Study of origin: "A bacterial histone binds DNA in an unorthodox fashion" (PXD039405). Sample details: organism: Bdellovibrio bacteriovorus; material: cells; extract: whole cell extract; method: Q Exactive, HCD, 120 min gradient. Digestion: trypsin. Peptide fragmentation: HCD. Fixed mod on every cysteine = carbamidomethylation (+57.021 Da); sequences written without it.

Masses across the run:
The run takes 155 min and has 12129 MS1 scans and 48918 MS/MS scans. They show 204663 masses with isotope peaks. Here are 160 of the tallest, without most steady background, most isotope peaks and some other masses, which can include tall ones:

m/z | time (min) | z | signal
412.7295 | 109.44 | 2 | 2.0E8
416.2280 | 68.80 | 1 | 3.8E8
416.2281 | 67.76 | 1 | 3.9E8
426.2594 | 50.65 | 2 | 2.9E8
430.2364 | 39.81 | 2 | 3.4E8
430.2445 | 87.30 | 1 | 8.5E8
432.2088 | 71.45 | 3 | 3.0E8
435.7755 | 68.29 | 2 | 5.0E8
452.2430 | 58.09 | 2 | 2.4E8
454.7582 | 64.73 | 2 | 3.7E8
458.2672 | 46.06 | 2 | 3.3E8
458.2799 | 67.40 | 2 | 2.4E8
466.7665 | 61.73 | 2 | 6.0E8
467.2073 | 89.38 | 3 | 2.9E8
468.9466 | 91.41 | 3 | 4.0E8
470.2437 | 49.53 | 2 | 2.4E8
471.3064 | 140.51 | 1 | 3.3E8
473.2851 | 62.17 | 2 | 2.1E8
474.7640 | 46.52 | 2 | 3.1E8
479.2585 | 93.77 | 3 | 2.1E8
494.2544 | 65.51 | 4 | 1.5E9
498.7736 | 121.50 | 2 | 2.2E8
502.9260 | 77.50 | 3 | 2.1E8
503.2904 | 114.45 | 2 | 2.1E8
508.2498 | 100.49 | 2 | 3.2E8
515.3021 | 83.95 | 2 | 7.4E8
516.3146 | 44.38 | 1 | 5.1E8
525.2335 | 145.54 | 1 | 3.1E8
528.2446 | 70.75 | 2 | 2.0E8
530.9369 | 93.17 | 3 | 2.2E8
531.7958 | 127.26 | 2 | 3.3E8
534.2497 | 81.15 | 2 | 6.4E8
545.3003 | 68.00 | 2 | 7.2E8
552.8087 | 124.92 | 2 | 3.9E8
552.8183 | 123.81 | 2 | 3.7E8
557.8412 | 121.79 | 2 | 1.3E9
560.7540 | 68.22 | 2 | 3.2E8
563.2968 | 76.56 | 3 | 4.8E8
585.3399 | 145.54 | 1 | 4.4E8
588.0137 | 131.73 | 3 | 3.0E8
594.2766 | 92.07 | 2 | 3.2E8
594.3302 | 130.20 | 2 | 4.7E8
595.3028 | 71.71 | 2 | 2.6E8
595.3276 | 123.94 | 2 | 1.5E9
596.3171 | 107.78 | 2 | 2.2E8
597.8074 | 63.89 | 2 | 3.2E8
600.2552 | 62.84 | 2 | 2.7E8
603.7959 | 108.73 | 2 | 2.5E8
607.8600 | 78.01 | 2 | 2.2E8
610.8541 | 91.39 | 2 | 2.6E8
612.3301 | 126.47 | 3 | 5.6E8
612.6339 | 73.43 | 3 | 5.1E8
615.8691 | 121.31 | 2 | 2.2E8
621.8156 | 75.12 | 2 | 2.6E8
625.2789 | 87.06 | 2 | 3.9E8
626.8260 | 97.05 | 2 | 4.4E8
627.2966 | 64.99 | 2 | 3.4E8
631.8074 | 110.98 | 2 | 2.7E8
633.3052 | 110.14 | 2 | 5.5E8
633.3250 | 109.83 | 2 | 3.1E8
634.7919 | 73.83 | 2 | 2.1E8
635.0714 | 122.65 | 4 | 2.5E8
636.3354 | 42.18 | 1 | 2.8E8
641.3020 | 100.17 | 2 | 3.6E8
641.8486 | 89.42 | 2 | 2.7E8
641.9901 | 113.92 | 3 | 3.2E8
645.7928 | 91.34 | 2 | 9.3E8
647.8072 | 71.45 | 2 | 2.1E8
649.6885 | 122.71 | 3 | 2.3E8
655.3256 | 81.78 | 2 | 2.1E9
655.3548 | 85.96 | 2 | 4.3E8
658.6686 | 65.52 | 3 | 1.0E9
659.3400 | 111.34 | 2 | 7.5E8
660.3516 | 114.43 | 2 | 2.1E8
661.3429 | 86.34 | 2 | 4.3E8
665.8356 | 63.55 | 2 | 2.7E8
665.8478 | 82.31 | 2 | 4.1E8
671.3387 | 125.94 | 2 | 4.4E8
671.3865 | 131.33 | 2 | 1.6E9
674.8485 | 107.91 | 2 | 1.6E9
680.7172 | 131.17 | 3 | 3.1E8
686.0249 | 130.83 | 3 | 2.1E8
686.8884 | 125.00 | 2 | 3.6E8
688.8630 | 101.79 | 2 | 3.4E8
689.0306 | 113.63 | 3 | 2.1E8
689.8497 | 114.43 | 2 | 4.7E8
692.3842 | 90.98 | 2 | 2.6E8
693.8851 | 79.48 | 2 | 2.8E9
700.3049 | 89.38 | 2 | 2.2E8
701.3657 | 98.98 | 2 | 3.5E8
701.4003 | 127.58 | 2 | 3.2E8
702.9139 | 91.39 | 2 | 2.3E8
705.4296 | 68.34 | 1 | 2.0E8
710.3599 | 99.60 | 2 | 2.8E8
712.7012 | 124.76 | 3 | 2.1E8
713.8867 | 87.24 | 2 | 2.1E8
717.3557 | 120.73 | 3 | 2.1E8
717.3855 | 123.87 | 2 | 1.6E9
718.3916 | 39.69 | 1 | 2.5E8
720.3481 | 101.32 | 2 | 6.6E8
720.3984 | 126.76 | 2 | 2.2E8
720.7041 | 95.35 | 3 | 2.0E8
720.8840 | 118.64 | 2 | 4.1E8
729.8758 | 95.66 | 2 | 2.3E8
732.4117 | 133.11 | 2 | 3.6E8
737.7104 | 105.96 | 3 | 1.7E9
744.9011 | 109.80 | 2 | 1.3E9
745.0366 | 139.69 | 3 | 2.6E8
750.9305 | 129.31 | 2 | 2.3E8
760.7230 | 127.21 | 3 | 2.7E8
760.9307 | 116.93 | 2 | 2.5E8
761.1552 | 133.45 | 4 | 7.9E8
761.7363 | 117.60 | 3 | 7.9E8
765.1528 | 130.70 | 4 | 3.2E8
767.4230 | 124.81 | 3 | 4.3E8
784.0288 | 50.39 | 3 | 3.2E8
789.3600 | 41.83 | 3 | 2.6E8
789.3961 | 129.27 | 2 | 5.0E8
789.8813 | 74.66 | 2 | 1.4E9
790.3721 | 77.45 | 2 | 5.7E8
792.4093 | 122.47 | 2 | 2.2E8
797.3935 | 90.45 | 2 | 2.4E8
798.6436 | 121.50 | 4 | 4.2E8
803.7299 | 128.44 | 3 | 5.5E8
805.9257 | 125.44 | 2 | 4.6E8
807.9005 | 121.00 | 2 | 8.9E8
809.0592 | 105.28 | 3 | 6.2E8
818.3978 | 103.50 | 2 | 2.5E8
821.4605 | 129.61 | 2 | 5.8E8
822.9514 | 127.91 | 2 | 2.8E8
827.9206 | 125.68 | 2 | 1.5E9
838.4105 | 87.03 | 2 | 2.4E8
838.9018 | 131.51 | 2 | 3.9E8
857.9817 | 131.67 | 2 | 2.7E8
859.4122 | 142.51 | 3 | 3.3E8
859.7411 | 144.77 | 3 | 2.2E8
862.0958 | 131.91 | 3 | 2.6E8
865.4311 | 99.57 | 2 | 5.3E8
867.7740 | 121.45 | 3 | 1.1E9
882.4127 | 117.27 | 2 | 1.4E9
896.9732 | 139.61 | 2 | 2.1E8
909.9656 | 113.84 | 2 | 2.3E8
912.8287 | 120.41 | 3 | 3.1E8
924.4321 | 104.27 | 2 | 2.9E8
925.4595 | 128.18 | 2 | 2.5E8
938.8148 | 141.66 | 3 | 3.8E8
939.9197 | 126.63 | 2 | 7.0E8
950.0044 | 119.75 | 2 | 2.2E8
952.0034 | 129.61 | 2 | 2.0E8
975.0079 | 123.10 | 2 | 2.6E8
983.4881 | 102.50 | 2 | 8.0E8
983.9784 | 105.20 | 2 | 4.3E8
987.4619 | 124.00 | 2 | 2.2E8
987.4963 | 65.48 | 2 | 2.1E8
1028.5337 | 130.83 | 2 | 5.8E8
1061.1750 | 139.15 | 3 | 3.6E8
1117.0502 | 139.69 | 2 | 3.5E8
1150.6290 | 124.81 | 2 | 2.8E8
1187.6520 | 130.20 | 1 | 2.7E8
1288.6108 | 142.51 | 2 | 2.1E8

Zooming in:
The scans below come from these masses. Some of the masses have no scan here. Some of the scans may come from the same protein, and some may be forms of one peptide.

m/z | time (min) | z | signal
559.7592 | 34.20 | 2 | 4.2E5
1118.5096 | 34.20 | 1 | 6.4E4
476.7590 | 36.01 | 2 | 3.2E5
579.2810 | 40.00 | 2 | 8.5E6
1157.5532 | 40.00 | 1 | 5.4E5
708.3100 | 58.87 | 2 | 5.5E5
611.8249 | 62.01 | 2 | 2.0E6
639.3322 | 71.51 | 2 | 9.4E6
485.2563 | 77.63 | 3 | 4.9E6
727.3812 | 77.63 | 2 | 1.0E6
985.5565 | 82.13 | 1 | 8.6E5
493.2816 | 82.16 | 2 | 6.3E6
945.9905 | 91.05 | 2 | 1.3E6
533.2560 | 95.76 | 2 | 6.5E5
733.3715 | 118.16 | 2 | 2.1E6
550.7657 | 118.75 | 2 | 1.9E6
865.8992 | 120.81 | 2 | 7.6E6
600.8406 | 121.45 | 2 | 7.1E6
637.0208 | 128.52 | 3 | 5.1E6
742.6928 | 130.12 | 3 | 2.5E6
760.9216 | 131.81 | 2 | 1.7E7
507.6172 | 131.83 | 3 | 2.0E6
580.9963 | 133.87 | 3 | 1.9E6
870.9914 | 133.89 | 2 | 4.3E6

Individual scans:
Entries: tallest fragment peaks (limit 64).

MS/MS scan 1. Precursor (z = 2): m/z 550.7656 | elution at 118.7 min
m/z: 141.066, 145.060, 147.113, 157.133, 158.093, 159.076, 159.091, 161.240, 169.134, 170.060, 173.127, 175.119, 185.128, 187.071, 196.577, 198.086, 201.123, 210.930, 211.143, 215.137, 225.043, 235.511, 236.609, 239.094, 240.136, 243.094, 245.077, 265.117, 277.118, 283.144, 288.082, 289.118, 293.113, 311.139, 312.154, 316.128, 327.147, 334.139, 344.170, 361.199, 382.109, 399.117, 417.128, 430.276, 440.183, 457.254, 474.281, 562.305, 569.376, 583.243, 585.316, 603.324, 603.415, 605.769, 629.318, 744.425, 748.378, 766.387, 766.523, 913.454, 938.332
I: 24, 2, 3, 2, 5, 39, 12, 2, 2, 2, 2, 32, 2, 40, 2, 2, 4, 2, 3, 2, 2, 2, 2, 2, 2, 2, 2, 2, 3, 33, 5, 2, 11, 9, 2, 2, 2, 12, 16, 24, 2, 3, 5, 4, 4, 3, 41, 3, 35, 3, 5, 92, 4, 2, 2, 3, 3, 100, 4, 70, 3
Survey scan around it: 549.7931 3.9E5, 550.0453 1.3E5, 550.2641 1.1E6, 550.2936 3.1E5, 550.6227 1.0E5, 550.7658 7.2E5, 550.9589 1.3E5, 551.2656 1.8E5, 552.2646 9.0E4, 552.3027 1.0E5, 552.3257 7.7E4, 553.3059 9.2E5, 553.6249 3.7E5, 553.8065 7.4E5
What each peak is:
| m/z | ion |
|---|---|
| 175.119 | y1 +R |
| 361.199 | y2 +W |
| 474.281 | y3 +L |
| 603.324 | y4 +E |
| 766.387 | y5 +Y |
| 913.454 | y6 +F |
| 187.071 | b2 +GE |
| 334.139 | b3 +F |
| 158.093 | y1-NH3 |
| 344.170 | y2-NH3 |
| 457.254 | y3-NH3 |
| 585.316 | y4-H2O |
| 748.378 | y5-H2O |
| 316.128 | b3-H2O |
| 159.076 | a2 |
| 265.117 | internal-YE-CO |
| 277.118 | internal-EF |
| 283.144 | internal-FY-CO |
| 293.113 | internal-YE |
| 311.139 | internal-FY |
| 440.183 | internal-EFY |
| 159.091 | imm(W) |
ID: GEFYELWR picked at isotope +1 (99%)
Source protein: HD-GYP domain-containing protein (Bd1762, Q6MM79)

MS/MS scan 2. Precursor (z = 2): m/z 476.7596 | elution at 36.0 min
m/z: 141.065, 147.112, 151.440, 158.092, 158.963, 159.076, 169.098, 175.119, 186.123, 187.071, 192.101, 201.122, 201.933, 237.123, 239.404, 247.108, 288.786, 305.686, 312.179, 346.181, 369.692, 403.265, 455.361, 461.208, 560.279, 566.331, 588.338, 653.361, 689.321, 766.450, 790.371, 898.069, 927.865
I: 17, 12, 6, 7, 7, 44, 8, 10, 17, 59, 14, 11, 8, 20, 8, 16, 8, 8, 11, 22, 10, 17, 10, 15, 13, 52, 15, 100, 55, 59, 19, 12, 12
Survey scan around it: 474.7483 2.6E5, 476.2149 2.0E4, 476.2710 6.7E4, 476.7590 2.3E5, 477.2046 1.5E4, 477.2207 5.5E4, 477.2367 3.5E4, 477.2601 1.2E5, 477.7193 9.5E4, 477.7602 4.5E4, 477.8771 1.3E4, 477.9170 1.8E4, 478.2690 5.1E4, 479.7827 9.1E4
What each peak is:
| m/z | ion |
|---|---|
| 147.112 | y1 +K |
| 403.265 | y3 +QK |
| 653.361 | y5 +YS |
| 766.450 | y6 +L |
| 187.071 | b2 +EG |
| 159.076 | a2 |
ID: EGLYSQKK (40%)
Source protein: HTH cro/C1-type domain-containing protein (Bd1749, Q6MM90), if the peptide is right

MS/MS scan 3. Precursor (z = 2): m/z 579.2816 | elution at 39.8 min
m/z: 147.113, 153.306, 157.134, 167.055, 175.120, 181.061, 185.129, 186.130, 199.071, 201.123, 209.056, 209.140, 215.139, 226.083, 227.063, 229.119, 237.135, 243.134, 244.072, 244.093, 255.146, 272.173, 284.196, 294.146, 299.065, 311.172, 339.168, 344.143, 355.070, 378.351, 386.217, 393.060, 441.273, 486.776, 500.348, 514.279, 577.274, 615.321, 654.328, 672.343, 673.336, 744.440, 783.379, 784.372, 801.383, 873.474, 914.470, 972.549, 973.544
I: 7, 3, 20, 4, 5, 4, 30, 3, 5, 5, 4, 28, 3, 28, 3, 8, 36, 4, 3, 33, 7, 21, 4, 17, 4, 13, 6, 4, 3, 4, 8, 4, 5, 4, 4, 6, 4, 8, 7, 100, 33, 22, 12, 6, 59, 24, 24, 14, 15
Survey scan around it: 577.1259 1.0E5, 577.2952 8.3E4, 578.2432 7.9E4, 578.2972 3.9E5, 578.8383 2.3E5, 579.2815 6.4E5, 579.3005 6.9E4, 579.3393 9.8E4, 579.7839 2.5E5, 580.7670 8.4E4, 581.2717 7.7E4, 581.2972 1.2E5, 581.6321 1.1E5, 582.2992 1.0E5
What each peak is:
| m/z | ion |
|---|---|
| 175.120 | y1 +R |
| 272.173 | y2 +P |
| 386.217 | y3 +N |
| 514.279 | y4 +Q |
| 615.321 | y5 +T |
| 672.343 | y6 +G |
| 801.383 | y7 +E |
| 914.470 | y8 +L |
| 244.093 | b2 +EN |
| 255.146 | y2-NH3 |
| 654.328 | y6-H2O |
| 783.379 | y7-H2O |
| 226.083 | b2-H2O |
| 339.168 | b3-H2O |
| 215.139 | internal-LE-CO |
| 243.134 | internal-LE |
ID: ENLEGTQNPR (99%)
Source protein: HD-GYP domain-containing protein (Bd1762, Q6MM79)

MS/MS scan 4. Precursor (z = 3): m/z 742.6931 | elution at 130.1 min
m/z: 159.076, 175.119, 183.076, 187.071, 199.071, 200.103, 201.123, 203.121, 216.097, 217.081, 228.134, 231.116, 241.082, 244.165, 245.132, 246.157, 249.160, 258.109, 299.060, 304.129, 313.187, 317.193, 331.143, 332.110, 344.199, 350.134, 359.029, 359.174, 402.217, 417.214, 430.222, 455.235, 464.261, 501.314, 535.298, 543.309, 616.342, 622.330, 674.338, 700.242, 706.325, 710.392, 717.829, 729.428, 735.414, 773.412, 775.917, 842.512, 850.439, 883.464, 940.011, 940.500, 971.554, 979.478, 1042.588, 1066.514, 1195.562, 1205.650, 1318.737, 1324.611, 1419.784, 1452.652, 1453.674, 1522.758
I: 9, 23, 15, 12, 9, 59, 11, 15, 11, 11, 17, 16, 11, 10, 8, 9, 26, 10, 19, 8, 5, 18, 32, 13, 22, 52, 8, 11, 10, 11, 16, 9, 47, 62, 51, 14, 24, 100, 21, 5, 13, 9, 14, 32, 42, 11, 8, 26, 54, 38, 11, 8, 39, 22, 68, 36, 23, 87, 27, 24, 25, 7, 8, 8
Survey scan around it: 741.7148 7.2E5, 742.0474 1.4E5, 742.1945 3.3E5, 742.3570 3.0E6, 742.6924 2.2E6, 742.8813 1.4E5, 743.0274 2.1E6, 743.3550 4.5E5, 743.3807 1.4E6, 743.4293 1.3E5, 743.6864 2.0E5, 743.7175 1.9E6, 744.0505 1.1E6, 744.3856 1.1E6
What each peak is:
| m/z | ion |
|---|---|
| 175.119 | y1 +R |
| 246.157 | y2 +A |
| 317.193 | y3 +A |
| 464.261 | y4 +F |
| 535.298 | y5 +A |
| 622.330 | y6 +S |
| 735.414 | y7 +L |
| 850.439 | y8 +D |
| 979.478 | y9 +E |
| 1066.514 | y10 +S |
| 1195.562 | y11 +E |
| 1324.611 | y12 +E |
| 1452.652 | y13 +Q |
| 200.103 | b2 +AQ |
| 331.143 | b3 +M |
| 674.338 | b6 +VLM |
| 773.412 | b7 +V |
| 417.214 | y8-NH3²⁺ |
| 717.829 | y13-H2O²⁺ |
| 183.076 | b2-NH3 |
| 883.464 | b8-H2O |
| 159.076 | internal-SA |
| 199.071 | internal-ES-H2O |
| 201.123 | internal-LS |
| 203.121 | internal-MV-CO |
| 217.081 | internal-ES |
| 228.134 | internal-VQ |
| 231.116 | internal-MV |
| 245.132 | internal-LM |
| 258.109 | internal-QE |
| 332.110 | internal-SED |
| 344.199 | internal-MVL |
| 359.174 | internal-QMV |
ID: AQMVLMVQEESEDLSAFAAR picked at isotope +1 (99%)
Source protein: HD-GYP domain-containing protein (Bd1762, Q6MM79)

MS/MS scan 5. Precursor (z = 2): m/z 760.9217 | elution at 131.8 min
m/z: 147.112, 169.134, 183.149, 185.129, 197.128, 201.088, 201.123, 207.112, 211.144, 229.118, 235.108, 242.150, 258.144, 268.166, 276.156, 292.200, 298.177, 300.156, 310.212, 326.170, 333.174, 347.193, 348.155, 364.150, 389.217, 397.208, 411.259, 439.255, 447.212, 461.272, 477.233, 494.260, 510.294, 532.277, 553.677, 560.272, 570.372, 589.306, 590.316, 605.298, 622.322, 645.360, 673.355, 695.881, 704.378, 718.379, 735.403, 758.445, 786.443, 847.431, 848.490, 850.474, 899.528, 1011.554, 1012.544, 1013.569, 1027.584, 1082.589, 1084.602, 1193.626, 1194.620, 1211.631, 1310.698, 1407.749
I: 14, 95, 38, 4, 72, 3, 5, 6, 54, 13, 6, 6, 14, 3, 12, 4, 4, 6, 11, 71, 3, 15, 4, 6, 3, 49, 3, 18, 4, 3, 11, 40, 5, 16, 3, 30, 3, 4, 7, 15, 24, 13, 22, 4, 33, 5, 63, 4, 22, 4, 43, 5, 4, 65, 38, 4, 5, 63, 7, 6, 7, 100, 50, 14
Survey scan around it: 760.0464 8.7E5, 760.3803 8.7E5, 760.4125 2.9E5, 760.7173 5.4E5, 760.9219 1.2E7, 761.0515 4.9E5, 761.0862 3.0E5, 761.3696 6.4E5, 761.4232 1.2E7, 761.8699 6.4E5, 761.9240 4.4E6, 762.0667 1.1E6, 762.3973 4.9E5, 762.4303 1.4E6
What each peak is:
| m/z | ion |
|---|---|
| 147.112 | y1 +K |
| 276.156 | y2 +E |
| 347.193 | y3 +A |
| 494.260 | y4 +F |
| 622.322 | y5 +Q |
| 735.403 | y6 +L |
| 848.490 | y7 +I |
| 1011.554 | y8 +Y |
| 1082.589 | y9 +A |
| 1211.631 | y10 +E |
| 1310.698 | y11 +V |
| 1407.749 | y12 +P |
| 704.378 | y12²⁺ |
| 211.144 | b2 +IP |
| 310.212 | b3 +V |
| 439.255 | b4 +E |
| 510.294 | b5 +A |
| 673.355 | b6 +Y |
| 786.443 | b7 +I |
| 899.528 | b8 +L |
| 1027.584 | b9 +Q |
| 258.144 | y2-H2O |
| 477.233 | y4-NH3 |
| 605.298 | y5-NH3 |
| 718.379 | y6-NH3 |
| 1193.626 | y10-H2O |
| 292.200 | b3-H2O |
| 183.149 | a2 |
| 411.259 | a4 |
| 645.360 | a6 |
| 758.445 | a7 |
| 169.134 | internal-PV-CO |
| 197.128 | internal-PV |
| 201.088 | internal-EA |
| 201.123 | internal-VE-CO |
| 207.112 | internal-AY-CO |
| 229.118 | internal-VE |
| 235.108 | internal-AY |
| 242.150 | internal-LQ |
| 300.156 | internal-VEA |
| 326.170 | internal-PVE |
| 348.155 | internal-FAE |
| 364.150 | internal-EAY |
| 389.217 | internal-LQF |
| 397.208 | internal-PVEA |
| 560.272 | internal-PVEAY |
| 1194.620 | y10-H2O M+1 |
ID: IPVEAYILQFAEK (99%)
Source protein: HD-GYP domain-containing protein (Bd1762, Q6MM79)

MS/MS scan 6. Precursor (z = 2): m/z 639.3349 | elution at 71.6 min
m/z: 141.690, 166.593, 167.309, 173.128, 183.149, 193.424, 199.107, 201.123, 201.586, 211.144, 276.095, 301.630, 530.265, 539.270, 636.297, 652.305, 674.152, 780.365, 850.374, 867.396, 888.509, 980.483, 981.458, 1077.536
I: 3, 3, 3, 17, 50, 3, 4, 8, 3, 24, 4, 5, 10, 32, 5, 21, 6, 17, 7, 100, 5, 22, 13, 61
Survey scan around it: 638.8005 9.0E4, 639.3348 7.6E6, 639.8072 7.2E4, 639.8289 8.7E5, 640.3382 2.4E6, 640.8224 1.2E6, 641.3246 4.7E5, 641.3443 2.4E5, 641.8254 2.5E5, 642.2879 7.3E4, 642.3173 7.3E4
What each peak is:
| m/z | ion |
|---|---|
| 652.305 | y5 |
| 780.365 | y6 +Q |
| 867.396 | y7 +S |
| 980.483 | y8 +L |
| 1077.536 | y9 +P |
| 539.270 | y9²⁺ |
| 201.123 | b2 +VT |
| 850.374 | y7-NH3 |
| 530.265 | y9-H2O²⁺ |
| 173.128 | a2 |
| 183.149 | internal-PL-CO |
| 199.107 | internal-TP |
| 211.144 | internal-PL |
ID: VTPLSQSEFNR (90%)
Source protein: HD-GYP domain-containing protein (Bd1762, Q6MM79)

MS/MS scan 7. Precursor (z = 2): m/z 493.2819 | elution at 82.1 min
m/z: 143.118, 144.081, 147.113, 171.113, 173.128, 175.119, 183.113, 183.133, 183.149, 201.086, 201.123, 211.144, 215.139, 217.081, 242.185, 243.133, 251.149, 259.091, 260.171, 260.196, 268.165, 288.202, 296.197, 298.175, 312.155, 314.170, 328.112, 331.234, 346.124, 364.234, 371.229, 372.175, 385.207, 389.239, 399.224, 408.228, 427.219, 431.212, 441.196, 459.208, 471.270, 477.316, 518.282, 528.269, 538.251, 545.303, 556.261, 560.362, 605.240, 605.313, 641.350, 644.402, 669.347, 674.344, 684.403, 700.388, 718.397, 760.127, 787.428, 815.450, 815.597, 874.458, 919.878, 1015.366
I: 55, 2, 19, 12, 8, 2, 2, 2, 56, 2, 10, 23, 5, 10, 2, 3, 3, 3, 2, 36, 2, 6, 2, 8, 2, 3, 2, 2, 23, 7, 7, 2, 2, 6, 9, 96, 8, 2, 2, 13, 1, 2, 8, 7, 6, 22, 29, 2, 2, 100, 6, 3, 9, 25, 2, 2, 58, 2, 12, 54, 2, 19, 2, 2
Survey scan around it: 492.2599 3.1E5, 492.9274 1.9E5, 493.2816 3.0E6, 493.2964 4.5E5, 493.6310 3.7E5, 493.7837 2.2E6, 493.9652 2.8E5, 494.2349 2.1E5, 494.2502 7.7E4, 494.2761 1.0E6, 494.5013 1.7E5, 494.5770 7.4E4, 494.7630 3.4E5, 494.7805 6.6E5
What each peak is:
| m/z | ion |
|---|---|
| 147.113 | y1 +K |
| 260.196 | y2 +I |
| 389.239 | y3 +E |
| 518.282 | y4 +E |
| 605.313 | y5 +S |
| 718.397 | y6 +L |
| 815.450 | y7 +P |
| 408.228 | y7²⁺ |
| 171.113 | b2 +GL |
| 268.165 | b3 +P |
| 242.185 | y2-H2O |
| 371.229 | y3-H2O |
| 700.388 | y6-H2O |
| 399.224 | y7-H2O²⁺ |
| 143.118 | a2 |
| 183.149 | internal-LP-CO |
| 211.144 | internal-LP |
| 215.139 | internal-EI-CO |
| 217.081 | internal-SE |
| 243.133 | internal-EI |
| 259.091 | internal-EE |
| 298.175 | internal-PLS |
| 328.112 | internal-SEE-H2O |
| 346.124 | internal-SEE |
| 372.175 | internal-EEI |
| 427.219 | internal-PLSE |
| 459.208 | internal-LSEE |
| 556.261 | internal-PLSEE |
| 669.347 | internal-PLSEEI |
ID: GLPLSEEIK (99%)
Source protein: HD-GYP domain-containing protein (Bd1762, Q6MM79)
Probable co-eluting peptide: LSIEGAEIR, charge 2, m/z 494.28; its peaks: y1 175.119, b2 201.123, y2 288.202, y5 545.303, y6 674.344, y7 787.428, y8 874.458

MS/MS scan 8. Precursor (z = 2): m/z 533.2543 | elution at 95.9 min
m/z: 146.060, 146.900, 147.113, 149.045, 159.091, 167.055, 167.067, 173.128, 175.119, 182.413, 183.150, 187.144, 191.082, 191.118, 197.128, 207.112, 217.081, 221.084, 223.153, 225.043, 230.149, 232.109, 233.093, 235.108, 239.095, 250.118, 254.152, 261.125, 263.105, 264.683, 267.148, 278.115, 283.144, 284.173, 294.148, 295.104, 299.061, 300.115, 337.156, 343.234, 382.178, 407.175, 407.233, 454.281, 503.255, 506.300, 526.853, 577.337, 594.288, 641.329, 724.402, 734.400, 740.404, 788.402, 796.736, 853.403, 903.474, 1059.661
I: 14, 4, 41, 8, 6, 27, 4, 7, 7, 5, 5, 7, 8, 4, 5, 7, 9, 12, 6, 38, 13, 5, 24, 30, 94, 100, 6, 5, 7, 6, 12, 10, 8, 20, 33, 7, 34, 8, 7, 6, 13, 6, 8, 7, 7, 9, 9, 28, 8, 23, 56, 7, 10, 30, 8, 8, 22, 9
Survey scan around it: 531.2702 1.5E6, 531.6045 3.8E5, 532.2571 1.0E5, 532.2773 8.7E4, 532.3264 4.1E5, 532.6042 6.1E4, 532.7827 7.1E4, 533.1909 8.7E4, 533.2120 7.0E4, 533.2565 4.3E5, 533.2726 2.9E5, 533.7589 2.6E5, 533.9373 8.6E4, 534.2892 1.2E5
What each peak is:
| m/z | ion |
|---|---|
| 147.113 | y1 +K |
| 294.148 | y2 +M[Oxidation] |
| 407.233 | y3 +L |
| 641.329 | y5 +AY |
| 788.402 | y6 +F |
| 278.115 | b2 +NY |
| 230.149 | y2-CH4SO |
| 343.234 | y3-CH4SO |
| 506.300 | y4-CH4SO |
| 577.337 | y5-CH4SO |
| 724.402 | y6-CH4SO |
| 407.175 | b3-H2O |
| 250.118 | a2 |
| 382.178 | internal-YFA |
ID: NYFAYLM[Oxidation]K (90%)
Source protein: HTH cro/C1-type domain-containing protein (Bd1749, Q6MM90)

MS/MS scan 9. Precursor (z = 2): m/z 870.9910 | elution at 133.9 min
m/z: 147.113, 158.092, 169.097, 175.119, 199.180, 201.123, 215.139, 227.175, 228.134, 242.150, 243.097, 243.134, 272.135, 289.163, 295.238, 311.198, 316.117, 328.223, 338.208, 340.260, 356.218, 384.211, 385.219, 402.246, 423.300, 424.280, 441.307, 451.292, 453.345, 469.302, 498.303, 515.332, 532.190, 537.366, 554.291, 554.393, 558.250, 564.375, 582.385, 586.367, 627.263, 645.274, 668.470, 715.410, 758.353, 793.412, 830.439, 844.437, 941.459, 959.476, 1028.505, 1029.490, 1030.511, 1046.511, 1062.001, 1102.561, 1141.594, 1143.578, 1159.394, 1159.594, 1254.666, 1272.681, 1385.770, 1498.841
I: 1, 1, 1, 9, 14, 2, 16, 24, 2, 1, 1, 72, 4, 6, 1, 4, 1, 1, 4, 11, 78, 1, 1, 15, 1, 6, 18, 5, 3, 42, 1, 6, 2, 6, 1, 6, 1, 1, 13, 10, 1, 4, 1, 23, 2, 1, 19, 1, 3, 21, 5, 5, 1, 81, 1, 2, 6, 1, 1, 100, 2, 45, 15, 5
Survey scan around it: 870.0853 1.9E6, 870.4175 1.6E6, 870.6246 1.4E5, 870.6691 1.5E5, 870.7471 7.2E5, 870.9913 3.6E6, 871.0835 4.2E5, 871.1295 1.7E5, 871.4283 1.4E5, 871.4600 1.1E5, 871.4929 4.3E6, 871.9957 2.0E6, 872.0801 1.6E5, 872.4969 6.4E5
What each peak is:
| m/z | ion |
|---|---|
| 175.119 | y1 +R |
| 289.163 | y2 +N |
| 402.246 | y3 +L |
| 515.332 | y4 +I |
| 586.367 | y5 +A |
| 715.410 | y6 +E |
| 830.439 | y7 +D |
| 959.476 | y8 +E |
| 1046.511 | y9 +S |
| 1159.594 | y10 +L |
| 1272.681 | y11 +I |
| 1385.770 | y12 +L |
| 1498.841 | y13 +L |
| 243.134 | b2 +LE |
| 356.218 | b3 +L |
| 469.302 | b4 +L |
| 582.385 | b5 +I |
| 158.092 | y1-NH3 |
| 272.135 | y2-NH3 |
| 385.219 | y3-NH3 |
| 498.303 | y4-NH3 |
| 941.459 | y8-H2O |
| 1028.505 | y9-H2O |
| 1029.490 | y9-NH3 |
| 1141.594 | y10-H2O |
| 1254.666 | y11-H2O |
| 338.208 | b3-H2O |
| 451.292 | b4-H2O |
| 564.375 | b5-H2O |
| 215.139 | a2 |
| 328.223 | a3 |
| 441.307 | a4 |
| 554.393 | a5 |
| 199.180 | internal-LL-CO |
| 201.123 | internal-LS |
| 227.175 | internal-LL |
| 228.134 | internal-LN |
| 316.117 | internal-DEA |
| 340.260 | internal-LLI |
| 453.345 | internal-LLIL |
ID: LELLILSEDEAILNR (99%)
Source protein: HD-GYP domain-containing protein (Bd1762, Q6MM79)

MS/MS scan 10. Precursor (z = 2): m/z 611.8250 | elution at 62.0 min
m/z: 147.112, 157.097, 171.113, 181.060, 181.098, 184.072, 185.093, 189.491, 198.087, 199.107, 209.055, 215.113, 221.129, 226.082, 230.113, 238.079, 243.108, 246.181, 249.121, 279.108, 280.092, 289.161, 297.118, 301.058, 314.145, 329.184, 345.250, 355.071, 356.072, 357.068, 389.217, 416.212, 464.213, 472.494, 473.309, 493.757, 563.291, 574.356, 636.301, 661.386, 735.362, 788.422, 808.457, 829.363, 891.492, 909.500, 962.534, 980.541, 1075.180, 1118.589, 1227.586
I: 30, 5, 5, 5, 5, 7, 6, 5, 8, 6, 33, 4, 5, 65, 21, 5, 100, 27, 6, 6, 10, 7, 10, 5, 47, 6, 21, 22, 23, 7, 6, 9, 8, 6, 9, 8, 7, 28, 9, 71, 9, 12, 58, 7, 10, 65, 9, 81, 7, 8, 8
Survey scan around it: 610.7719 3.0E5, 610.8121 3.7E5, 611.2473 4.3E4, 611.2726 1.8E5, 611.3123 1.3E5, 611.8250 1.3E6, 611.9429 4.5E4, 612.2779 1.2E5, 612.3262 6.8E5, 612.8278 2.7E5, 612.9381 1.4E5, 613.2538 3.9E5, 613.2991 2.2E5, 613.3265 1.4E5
What each peak is:
| m/z | ion |
|---|---|
| 147.112 | y1 +K |
| 246.181 | y2 +V |
| 345.250 | y3 +V |
| 473.309 | y4 +Q |
| 574.356 | y5 +T |
| 661.386 | y6 +S |
| 808.457 | y7 +F |
| 909.500 | y8 +T |
| 980.541 | y9 +A |
| 243.108 | b2 +NQ |
| 314.145 | b3 +A |
| 891.492 | y8-H2O |
| 962.534 | y9-H2O |
| 226.082 | b2-NH3 |
| 297.118 | b3-NH3 |
| 215.113 | a2 |
| 221.129 | internal-TF-CO |
| 230.113 | internal-TQ |
| 249.121 | internal-TF |
| 329.184 | internal-TQV |
| 416.212 | internal-STQV |
| 464.213 | internal-FSTQ |
ID: NQATFSTQVVK (99%)
Source protein: HTH cro/C1-type domain-containing protein (Bd1749, Q6MM90)

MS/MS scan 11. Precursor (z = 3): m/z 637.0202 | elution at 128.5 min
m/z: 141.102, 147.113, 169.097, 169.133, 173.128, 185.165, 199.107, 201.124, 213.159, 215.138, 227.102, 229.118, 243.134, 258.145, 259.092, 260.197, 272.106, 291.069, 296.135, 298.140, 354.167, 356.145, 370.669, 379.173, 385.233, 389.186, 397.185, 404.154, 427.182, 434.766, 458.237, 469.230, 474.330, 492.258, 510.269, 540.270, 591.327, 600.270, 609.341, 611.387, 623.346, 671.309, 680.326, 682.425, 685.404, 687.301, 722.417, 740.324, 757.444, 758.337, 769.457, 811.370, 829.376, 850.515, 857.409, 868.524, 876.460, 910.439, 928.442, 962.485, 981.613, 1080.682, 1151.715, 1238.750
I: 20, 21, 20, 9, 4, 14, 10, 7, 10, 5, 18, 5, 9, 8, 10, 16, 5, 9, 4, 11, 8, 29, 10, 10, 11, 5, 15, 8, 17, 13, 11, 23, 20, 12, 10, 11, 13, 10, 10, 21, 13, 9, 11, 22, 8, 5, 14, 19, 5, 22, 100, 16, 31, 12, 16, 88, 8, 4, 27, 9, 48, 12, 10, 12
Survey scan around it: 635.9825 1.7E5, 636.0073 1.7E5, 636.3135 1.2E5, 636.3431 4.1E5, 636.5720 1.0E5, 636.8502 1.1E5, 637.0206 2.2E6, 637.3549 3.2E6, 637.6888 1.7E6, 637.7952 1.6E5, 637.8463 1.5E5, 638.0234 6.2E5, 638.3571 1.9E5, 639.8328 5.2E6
What each peak is:
| m/z | ion |
|---|---|
| 147.113 | y1 +K |
| 260.197 | y2 +L |
| 474.330 | y4 +TL |
| 611.387 | y5 +H |
| 682.425 | y6 +A |
| 769.457 | y7 +S |
| 385.233 | y7²⁺ |
| 868.524 | y8 +V |
| 434.766 | y8²⁺ |
| 981.613 | y9 +I |
| 1080.682 | y10 +V |
| 1151.715 | y11 +A |
| 1238.750 | y12 +S |
| 685.404 | y13²⁺ +M |
| 169.097 | b2 +AP |
| 298.140 | b3 +E |
| 427.182 | b4 +E |
| 540.270 | b5 +L |
| 671.309 | b6 +M |
| 758.337 | b7 +S |
| 829.376 | b8 +A |
| 928.442 | b9 +V |
| 850.515 | y8-H2O |
| 740.324 | b7-H2O |
| 811.370 | b8-H2O |
| 910.439 | b9-H2O |
| 141.102 | a2 |
| 185.165 | internal-VI-CO |
| 199.107 | internal-PE-CO |
| 213.159 | internal-VI |
| 215.138 | internal-TL |
| 227.102 | internal-PE |
| 243.134 | internal-EL |
| 258.145 | internal-SAV |
| 259.092 | internal-EE |
| 296.135 | internal-SAH |
| 356.145 | internal-PEE |
| 389.186 | internal-MSAV |
| 397.185 | internal-SAHT |
| 469.230 | internal-PEEL |
| 600.270 | internal-PEELM |
| 687.301 | internal-PEELMS |
ID: APEELMSAVIVSAHTLLK (50%) or APEELMSAVIVSAHTILK (50%)
Leucine and isoleucine cannot be told apart here.
Source protein: HTH cro/C1-type domain-containing protein (Bd1749, Q6MM90)

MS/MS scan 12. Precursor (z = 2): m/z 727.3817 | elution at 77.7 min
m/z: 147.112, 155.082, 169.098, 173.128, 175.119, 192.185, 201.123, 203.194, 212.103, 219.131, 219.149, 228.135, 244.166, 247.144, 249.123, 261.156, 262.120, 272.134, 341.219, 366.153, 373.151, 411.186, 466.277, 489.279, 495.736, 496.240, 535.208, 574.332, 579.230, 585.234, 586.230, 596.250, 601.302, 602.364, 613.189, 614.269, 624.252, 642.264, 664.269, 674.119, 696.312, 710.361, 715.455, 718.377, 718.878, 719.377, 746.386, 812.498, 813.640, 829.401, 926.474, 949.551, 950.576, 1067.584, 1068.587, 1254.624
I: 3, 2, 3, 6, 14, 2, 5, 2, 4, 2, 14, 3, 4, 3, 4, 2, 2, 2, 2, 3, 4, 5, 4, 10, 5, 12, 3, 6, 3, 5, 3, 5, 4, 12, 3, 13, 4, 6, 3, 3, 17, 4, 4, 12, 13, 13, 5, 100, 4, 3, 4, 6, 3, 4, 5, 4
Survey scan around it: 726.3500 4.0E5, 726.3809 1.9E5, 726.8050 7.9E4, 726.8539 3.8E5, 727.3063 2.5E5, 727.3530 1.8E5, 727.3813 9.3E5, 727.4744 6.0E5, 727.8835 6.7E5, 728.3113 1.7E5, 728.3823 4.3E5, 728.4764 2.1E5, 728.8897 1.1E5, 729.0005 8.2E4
What each peak is:
| m/z | ion |
|---|---|
| 175.119 | y1 +R |
| 489.279 | y4 +SLN |
| 602.364 | y5 +L |
| 715.455 | y6 +I |
| 812.498 | y7 +P |
| 949.551 | y8 +H |
| 642.264 | b5 |
| 272.134 | y2-NH3 |
| 466.277 | y8-H2O²⁺ |
| 373.151 | b3-H2O |
| 624.252 | b5-H2O |
| 249.123 | a2 |
| 614.269 | a5 |
| 718.377 | prec-H2O²⁺ |
| 718.878 | prec-NH3²⁺ |
| 173.128 | internal-LS-CO |
| 201.123 | internal-LS |
| 228.135 | internal-LN |
| 262.120 | internal-FN |
| 366.153 | internal-NNH |
| 719.377 | prec-NH3²⁺ M+1 |
ID: EFNNHPILSLNR (99%)
Source protein: HD-GYP domain-containing protein (Bd1762, Q6MM79)

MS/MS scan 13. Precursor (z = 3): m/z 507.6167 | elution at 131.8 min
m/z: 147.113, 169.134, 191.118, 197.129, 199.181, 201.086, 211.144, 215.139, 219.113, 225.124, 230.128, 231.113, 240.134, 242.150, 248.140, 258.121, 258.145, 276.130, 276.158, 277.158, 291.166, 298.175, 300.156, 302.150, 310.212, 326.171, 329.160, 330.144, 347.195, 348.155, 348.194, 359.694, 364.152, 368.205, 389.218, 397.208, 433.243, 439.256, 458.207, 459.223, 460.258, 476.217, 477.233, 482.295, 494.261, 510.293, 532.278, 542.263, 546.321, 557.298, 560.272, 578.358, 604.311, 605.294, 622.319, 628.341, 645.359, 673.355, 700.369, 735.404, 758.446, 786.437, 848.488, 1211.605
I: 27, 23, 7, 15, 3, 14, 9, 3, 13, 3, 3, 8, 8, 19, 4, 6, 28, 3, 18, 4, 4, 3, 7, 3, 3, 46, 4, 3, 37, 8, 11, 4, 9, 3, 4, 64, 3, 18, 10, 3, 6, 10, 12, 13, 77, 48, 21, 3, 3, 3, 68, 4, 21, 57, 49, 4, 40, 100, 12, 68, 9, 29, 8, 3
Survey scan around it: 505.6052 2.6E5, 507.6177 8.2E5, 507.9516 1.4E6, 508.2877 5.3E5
The same neutral mass as scan 5, in a different charge state and at about the same time. The peaks in common include scan 5's b7, y1, y2, y3, y4, y5, y6 and y7.
What each peak is:
| m/z | ion |
|---|---|
| 147.113 | y1 +K |
| 276.158 | y2 +E |
| 347.195 | y3 +A |
| 494.261 | y4 +F |
| 622.319 | y5 +Q |
| 735.404 | y6 +L |
| 368.205 | y6²⁺ |
| 848.488 | y7 +I |
| 211.144 | b2 +IP |
| 310.212 | b3 +V |
| 439.256 | b4 +E |
| 510.293 | b5 +A |
| 673.355 | b6 +Y |
| 786.437 | b7 +I |
| 258.145 | y2-H2O |
| 477.233 | y4-NH3 |
| 604.311 | y5-H2O |
| 605.294 | y5-NH3 |
| 359.694 | y6-NH3²⁺ |
| 482.295 | a5 |
| 645.359 | a6 |
| 758.446 | a7 |
| 169.134 | internal-PV-CO |
| 191.118 | internal-FA-CO |
| 197.129 | internal-PV |
| 201.086 | internal-EA |
| 219.113 | internal-FA |
| 242.150 | internal-LQ |
| 300.156 | internal-VEA |
| 326.171 | internal-PVE |
| 330.144 | internal-FAE-H2O |
| 348.155 | internal-FAE |
| 348.194 | internal-AYI |
| 364.152 | internal-EAY |
| 389.218 | internal-LQF |
| 397.208 | internal-PVEA |
| 460.258 | internal-LQFA |
| 476.217 | internal-QFAE |
| 560.272 | internal-PVEAY |
ID: IPVEAYILQFAEK (99%)
Source protein: HD-GYP domain-containing protein (Bd1762, Q6MM79)

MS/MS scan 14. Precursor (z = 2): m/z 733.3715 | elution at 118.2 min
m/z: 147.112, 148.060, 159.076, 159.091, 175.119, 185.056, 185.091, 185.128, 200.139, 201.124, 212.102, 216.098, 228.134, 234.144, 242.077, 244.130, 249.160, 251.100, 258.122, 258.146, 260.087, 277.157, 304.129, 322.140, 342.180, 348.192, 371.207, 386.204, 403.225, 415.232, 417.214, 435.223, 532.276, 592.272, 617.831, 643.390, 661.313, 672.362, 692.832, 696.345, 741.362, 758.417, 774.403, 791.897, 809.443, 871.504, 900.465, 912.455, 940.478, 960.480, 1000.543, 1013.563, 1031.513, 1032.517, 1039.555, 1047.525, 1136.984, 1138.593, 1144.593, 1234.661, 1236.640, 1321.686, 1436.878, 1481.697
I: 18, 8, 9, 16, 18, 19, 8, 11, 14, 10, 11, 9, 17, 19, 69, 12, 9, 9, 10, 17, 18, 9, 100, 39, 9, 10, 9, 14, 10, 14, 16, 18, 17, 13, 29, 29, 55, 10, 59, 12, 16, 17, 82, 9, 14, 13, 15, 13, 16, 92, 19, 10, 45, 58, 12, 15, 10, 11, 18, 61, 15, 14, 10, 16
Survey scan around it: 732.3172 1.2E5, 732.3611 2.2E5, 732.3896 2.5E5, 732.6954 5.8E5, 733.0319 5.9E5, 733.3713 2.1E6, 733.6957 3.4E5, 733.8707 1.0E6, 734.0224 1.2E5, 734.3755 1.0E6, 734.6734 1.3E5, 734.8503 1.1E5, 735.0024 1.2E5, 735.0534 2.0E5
What each peak is:
| m/z | ion |
|---|---|
| 147.112 | y1 +K |
| 403.225 | y3 +QQ |
| 532.276 | y4 +E |
| 661.313 | y5 +E |
| 774.403 | y6 +I |
| 960.480 | y7 +W |
| 1031.513 | y8 +A |
| 1144.593 | y9 +L |
| 159.076 | b2 +AS |
| 322.140 | b3 +Y |
| 435.223 | b4 +L |
| 258.146 | y2-NH3 |
| 386.204 | y3-NH3 |
| 304.129 | b3-H2O |
| 417.214 | b4-H2O |
| 185.128 | internal-LA |
| 251.100 | internal-SY |
| 258.122 | internal-AW |
| 348.192 | internal-YLA |
| 371.207 | internal-LAW |
| 159.091 | imm(W) |
| 1032.517 | y8 M+1 |
ID: ASYLAWIEEQQK (99%)
Source protein: HTH cro/C1-type domain-containing protein (Bd1749, Q6MM90)

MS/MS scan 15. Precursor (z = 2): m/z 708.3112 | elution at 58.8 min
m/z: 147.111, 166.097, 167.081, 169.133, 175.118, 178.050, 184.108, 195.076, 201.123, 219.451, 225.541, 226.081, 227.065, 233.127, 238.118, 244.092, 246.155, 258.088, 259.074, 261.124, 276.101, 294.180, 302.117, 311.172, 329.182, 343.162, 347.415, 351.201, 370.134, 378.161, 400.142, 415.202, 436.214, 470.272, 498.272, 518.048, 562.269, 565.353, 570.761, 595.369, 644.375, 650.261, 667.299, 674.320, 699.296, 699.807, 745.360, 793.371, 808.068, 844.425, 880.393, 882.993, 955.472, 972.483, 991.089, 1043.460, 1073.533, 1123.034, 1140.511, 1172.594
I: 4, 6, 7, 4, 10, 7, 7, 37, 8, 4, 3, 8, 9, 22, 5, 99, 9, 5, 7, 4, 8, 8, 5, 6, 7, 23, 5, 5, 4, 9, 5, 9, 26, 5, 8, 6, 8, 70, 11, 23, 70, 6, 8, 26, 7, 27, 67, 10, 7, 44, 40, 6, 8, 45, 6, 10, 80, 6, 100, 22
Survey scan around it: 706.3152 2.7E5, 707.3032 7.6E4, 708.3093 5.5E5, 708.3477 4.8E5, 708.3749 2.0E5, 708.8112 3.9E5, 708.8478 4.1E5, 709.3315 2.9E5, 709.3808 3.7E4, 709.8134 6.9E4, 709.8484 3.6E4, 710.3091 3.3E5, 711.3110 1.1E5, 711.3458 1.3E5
What each peak is:
| m/z | ion |
|---|---|
| 175.118 | y1 +R |
| 436.214 | y4 +SSS |
| 793.371 | y7 +ELD |
| 880.393 | y8 +S |
| 1043.460 | y9 +Y |
| 1140.511 | y10 +P |
| 570.761 | y10²⁺ |
| 276.101 | b2 +QM[Oxidation] |
| 258.088 | b2-H2O |
| 259.074 | b2-NH3 |
| 699.296 | prec-H2O²⁺ |
ID: QM[Oxidation]PYSELDSSSR (99%)
Source protein: HD-GYP domain-containing protein (Bd1762, Q6MM79)
Probable co-eluting peptide: DQVTQVANNAEAR, charge 2, m/z 708.35; its peaks: b2 244.092, y2 246.155, b3 343.162, y6 674.320, y7 745.360, y8 844.425, y9 972.483, y10 1073.533, y11 1172.594

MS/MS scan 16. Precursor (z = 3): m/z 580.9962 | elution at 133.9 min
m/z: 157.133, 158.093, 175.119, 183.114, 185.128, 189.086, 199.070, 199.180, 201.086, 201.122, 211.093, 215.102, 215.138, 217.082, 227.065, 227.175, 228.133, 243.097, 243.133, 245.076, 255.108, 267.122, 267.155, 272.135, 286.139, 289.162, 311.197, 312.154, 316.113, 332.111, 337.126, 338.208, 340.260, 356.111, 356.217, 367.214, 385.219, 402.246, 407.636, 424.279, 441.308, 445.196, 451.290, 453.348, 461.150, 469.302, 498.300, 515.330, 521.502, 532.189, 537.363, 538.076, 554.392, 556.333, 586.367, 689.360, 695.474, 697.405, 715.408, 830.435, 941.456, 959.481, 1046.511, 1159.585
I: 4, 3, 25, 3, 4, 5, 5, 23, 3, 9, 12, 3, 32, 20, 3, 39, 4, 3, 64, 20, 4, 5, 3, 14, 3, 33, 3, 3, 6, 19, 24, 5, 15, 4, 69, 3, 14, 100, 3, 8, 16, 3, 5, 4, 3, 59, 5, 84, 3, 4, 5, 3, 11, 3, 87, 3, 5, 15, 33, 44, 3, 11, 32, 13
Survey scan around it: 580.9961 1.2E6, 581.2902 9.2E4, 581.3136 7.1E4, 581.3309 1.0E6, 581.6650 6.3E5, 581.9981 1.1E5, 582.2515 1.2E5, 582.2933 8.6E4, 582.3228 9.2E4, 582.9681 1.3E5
Same neutral mass as scan 9, in a different charge state and at about the same time. Recurring here: that scan's y3, y4, y5, y6, y7, y8, y9 and y10.
What each peak is:
| m/z | ion |
|---|---|
| 175.119 | y1 +R |
| 289.162 | y2 +N |
| 402.246 | y3 +L |
| 515.330 | y4 +I |
| 586.367 | y5 +A |
| 715.408 | y6 +E |
| 830.435 | y7 +D |
| 959.481 | y8 +E |
| 1046.511 | y9 +S |
| 1159.585 | y10 +L |
| 243.133 | b2 +LE |
| 356.217 | b3 +L |
| 469.302 | b4 +L |
| 695.474 | b6 +IL |
| 158.093 | y1-NH3 |
| 272.135 | y2-NH3 |
| 385.219 | y3-NH3 |
| 498.300 | y4-NH3 |
| 697.405 | y6-H2O |
| 338.208 | b3-H2O |
| 451.290 | b4-H2O |
| 215.138 | a2 |
| 441.308 | a4 |
| 157.133 | internal-AI-CO |
| 183.114 | internal-LS-H2O |
| 185.128 | internal-AI |
| 189.086 | internal-SE-CO |
| 199.070 | internal-SE-H2O |
| 199.180 | internal-LL-CO |
| 201.086 | internal-EA |
| 201.122 | internal-LS |
| 217.082 | internal-SE |
| 227.065 | internal-ED-H2O |
| 227.175 | internal-LL |
| 228.133 | internal-LN |
| 245.076 | internal-ED |
| 316.113 | internal-DEA |
| 332.111 | internal-SED |
| 340.260 | internal-LLI |
| 445.196 | internal-LSED |
| 461.150 | internal-SEDE |
ID: LELLILSEDEAILNR (99%)
Source protein: HD-GYP domain-containing protein (Bd1762, Q6MM79)

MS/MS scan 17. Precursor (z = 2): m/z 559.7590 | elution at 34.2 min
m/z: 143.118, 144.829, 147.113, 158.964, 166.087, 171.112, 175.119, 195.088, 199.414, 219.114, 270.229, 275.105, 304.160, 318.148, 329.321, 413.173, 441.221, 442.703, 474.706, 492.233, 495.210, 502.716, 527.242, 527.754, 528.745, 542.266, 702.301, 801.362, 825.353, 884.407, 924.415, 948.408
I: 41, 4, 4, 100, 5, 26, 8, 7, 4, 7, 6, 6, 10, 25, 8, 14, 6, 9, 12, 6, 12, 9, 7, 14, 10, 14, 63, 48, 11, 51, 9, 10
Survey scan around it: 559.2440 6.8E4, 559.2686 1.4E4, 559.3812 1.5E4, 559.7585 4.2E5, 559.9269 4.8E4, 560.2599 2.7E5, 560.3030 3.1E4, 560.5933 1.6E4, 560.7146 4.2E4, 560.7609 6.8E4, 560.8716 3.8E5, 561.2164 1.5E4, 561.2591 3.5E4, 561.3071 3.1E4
What each peak is:
| m/z | ion |
|---|---|
| 175.119 | y1 +R |
| 304.160 | y2 +E |
| 441.221 | y3 +H |
| 542.266 | y4 +T |
| 702.301 | y5 +C |
| 801.362 | y6 +V |
| 948.408 | y7 +M[Oxidation] |
| 474.706 | y7²⁺ |
| 171.112 | b2 +AV |
| 318.148 | b3 +M[Oxidation] |
| 884.407 | y7-CH4SO |
| 442.703 | y7-CH4SO²⁺ |
| 143.118 | a2 |
ID: AVM[Oxidation]VCTHER (99%)
Source protein: HD-GYP domain-containing protein (Bd1762, Q6MM79)

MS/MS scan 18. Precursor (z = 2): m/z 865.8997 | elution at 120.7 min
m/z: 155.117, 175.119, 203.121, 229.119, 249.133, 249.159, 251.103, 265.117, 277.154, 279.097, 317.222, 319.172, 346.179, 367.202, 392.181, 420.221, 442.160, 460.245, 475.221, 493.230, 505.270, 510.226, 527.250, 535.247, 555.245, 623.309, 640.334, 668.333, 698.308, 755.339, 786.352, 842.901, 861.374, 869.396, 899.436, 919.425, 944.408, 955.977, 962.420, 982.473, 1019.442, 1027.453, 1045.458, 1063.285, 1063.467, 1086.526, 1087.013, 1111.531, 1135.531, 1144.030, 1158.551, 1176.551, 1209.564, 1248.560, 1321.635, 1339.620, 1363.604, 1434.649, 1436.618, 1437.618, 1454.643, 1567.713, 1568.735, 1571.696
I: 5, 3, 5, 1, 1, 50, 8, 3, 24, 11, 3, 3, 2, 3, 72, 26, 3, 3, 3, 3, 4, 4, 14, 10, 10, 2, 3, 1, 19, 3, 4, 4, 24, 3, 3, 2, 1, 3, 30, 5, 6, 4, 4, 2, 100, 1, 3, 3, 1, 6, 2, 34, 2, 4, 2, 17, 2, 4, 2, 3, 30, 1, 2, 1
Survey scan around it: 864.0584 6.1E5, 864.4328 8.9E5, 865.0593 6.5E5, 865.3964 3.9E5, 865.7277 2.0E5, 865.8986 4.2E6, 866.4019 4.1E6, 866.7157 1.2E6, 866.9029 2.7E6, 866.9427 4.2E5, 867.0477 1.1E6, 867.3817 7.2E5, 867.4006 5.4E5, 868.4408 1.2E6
What each peak is:
| m/z | ion |
|---|---|
| 175.119 | y1 +R |
| 319.172 | y3 +SG |
| 420.221 | y4 +T |
| 535.247 | y5 +D |
| 698.308 | y6 +Y |
| 861.374 | y7 +Y |
| 962.420 | y8 +T |
| 1063.467 | y9 +T |
| 1176.551 | y10 +I |
| 1339.620 | y11 +Y |
| 1454.643 | y12 +D |
| 1567.713 | y13 +L |
| 277.154 | b2 +YL |
| 392.181 | b3 +D |
| 555.245 | b4 +Y |
| 668.333 | b5 +I |
| 944.408 | y8-H2O |
| 1045.458 | y9-H2O |
| 1158.551 | y10-H2O |
| 1436.618 | y12-H2O |
| 1437.618 | y12-NH3 |
| 249.159 | a2 |
| 527.250 | a4 |
| 640.334 | a5 |
| 229.119 | internal-LD |
| 251.103 | internal-DY-CO |
| 265.117 | internal-TY |
| 279.097 | internal-DY |
| 442.160 | internal-YYD |
| 493.230 | internal-DYIT |
ID: YLDYITTYYDTSGR (99%)
Source protein: HD-GYP domain-containing protein (Bd1762, Q6MM79)

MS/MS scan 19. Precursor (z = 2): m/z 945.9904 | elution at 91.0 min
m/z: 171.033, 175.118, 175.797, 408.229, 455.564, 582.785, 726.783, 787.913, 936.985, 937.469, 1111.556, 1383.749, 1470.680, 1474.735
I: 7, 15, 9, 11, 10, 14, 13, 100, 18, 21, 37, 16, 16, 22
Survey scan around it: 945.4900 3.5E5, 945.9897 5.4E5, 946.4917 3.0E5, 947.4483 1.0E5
What each peak is: none
ID: unassigned

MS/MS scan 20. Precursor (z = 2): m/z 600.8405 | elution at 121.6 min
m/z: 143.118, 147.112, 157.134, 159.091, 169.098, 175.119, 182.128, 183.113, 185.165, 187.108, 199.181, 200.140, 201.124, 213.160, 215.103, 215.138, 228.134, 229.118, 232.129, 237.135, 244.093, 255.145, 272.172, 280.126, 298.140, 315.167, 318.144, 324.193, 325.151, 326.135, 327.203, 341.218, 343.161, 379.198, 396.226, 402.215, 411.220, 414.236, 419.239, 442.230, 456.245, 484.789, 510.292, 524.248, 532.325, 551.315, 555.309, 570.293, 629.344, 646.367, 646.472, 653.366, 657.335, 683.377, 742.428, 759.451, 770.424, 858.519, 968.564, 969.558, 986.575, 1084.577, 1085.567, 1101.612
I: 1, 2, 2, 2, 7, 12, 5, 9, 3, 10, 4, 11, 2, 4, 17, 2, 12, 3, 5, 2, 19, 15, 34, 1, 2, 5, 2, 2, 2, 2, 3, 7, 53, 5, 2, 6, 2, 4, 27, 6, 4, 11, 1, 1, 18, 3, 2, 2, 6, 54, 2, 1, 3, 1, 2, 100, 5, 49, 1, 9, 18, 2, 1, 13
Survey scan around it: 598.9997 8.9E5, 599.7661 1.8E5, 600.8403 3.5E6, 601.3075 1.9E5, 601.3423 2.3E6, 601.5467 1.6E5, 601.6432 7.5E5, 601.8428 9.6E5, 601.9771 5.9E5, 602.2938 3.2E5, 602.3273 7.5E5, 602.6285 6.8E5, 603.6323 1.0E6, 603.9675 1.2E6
What each peak is:
| m/z | ion |
|---|---|
| 175.119 | y1 +R |
| 272.172 | y2 +P |
| 419.239 | y3 +F |
| 532.325 | y4 +L |
| 646.367 | y5 +N |
| 759.451 | y6 +L |
| 858.519 | y7 +V |
| 986.575 | y8 +Q |
| 1101.612 | y9 +D |
| 215.103 | b2 +VD |
| 343.161 | b3 +Q |
| 442.230 | b4 +V |
| 555.309 | b5 +L |
| 255.145 | y2-NH3 |
| 402.215 | y3-NH3 |
| 629.344 | y5-NH3 |
| 742.428 | y6-NH3 |
| 969.558 | y8-NH3 |
| 1084.577 | y9-NH3 |
| 325.151 | b3-H2O |
| 326.135 | b3-NH3 |
| 187.108 | a2 |
| 315.167 | a3 |
| 414.236 | a4 |
| 185.165 | internal-VL-CO |
| 200.140 | internal-QV-CO |
| 213.160 | internal-VL |
| 228.134 | internal-QV |
| 244.093 | internal-DQ |
| 327.203 | internal-VLN |
| 341.218 | internal-QVL |
| 456.245 | internal-DQVL |
ID: VDQVLNLFPR (99%)
Source protein: HD-GYP domain-containing protein (Bd1762, Q6MM79)

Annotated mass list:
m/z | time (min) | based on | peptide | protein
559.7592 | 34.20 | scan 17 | AVM[Oxidation]VCTHER | HD-GYP domain-containing protein (Q6MM79)
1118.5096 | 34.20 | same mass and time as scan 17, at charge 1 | AVM[Oxidation]VCTHER | HD-GYP domain-containing protein (Q6MM79)
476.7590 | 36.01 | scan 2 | EGLYSQKK (only a guess) | HTH cro/C1-type domain-containing protein (Q6MM90), if the peptide is right
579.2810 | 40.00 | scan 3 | ENLEGTQNPR | HD-GYP domain-containing protein (Q6MM79)
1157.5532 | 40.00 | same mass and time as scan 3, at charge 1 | ENLEGTQNPR | HD-GYP domain-containing protein (Q6MM79)
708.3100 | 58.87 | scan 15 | QM[Oxidation]PYSELDSSSR | HD-GYP domain-containing protein (Q6MM79)
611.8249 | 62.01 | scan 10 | NQATFSTQVVK | HTH cro/C1-type domain-containing protein (Q6MM90)
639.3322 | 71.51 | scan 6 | VTPLSQSEFNR | HD-GYP domain-containing protein (Q6MM79)
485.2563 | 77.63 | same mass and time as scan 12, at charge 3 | EFNNHPILSLNR | HD-GYP domain-containing protein (Q6MM79)
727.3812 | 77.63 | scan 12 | EFNNHPILSLNR | HD-GYP domain-containing protein (Q6MM79)
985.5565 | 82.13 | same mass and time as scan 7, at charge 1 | GLPLSEEIK | HD-GYP domain-containing protein (Q6MM79)
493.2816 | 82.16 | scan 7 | GLPLSEEIK | HD-GYP domain-containing protein (Q6MM79)
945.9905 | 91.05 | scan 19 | unknown | -
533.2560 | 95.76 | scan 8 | NYFAYLM[Oxidation]K | HTH cro/C1-type domain-containing protein (Q6MM90)
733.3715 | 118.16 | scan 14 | ASYLAWIEEQQK | HTH cro/C1-type domain-containing protein (Q6MM90)
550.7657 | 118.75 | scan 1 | GEFYELWR picked at isotope +1 | HD-GYP domain-containing protein (Q6MM79)
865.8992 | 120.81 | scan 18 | YLDYITTYYDTSGR | HD-GYP domain-containing protein (Q6MM79)
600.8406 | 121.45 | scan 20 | VDQVLNLFPR | HD-GYP domain-containing protein (Q6MM79)
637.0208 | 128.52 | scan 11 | APEELMSAVIVSAHTLLK (I or L uncertain) | HTH cro/C1-type domain-containing protein (Q6MM90)
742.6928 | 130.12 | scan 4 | AQMVLMVQEESEDLSAFAAR picked at isotope +1 | HD-GYP domain-containing protein (Q6MM79)
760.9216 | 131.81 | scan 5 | IPVEAYILQFAEK | HD-GYP domain-containing protein (Q6MM79)
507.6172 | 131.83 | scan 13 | IPVEAYILQFAEK | HD-GYP domain-containing protein (Q6MM79)
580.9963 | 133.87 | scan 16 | LELLILSEDEAILNR | HD-GYP domain-containing protein (Q6MM79)
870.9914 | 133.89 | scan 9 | LELLILSEDEAILNR | HD-GYP domain-containing protein (Q6MM79)

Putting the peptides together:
- Scans 1, 3, 4, 5, 6, 7, 9, 12, 13, 15, 16, 17, 18 and 20: 12 peptides of HD-GYP domain-containing protein (Bd1762, Q6MM79). These scans cover residues 14-28, 42-53, 59-88, 102-122, 200-213, 283-290, 350-361, 366-383 and 398-410 of its 457 residues.
- Scans 8, 10, 11 and 14: 4 peptides of HTH cro/C1-type domain-containing protein (Bd1749, Q6MM90). These scans cover residues 93-100, 191-201, 205-216 and 233-250 of its 269 residues. Scan 2 may belong here too.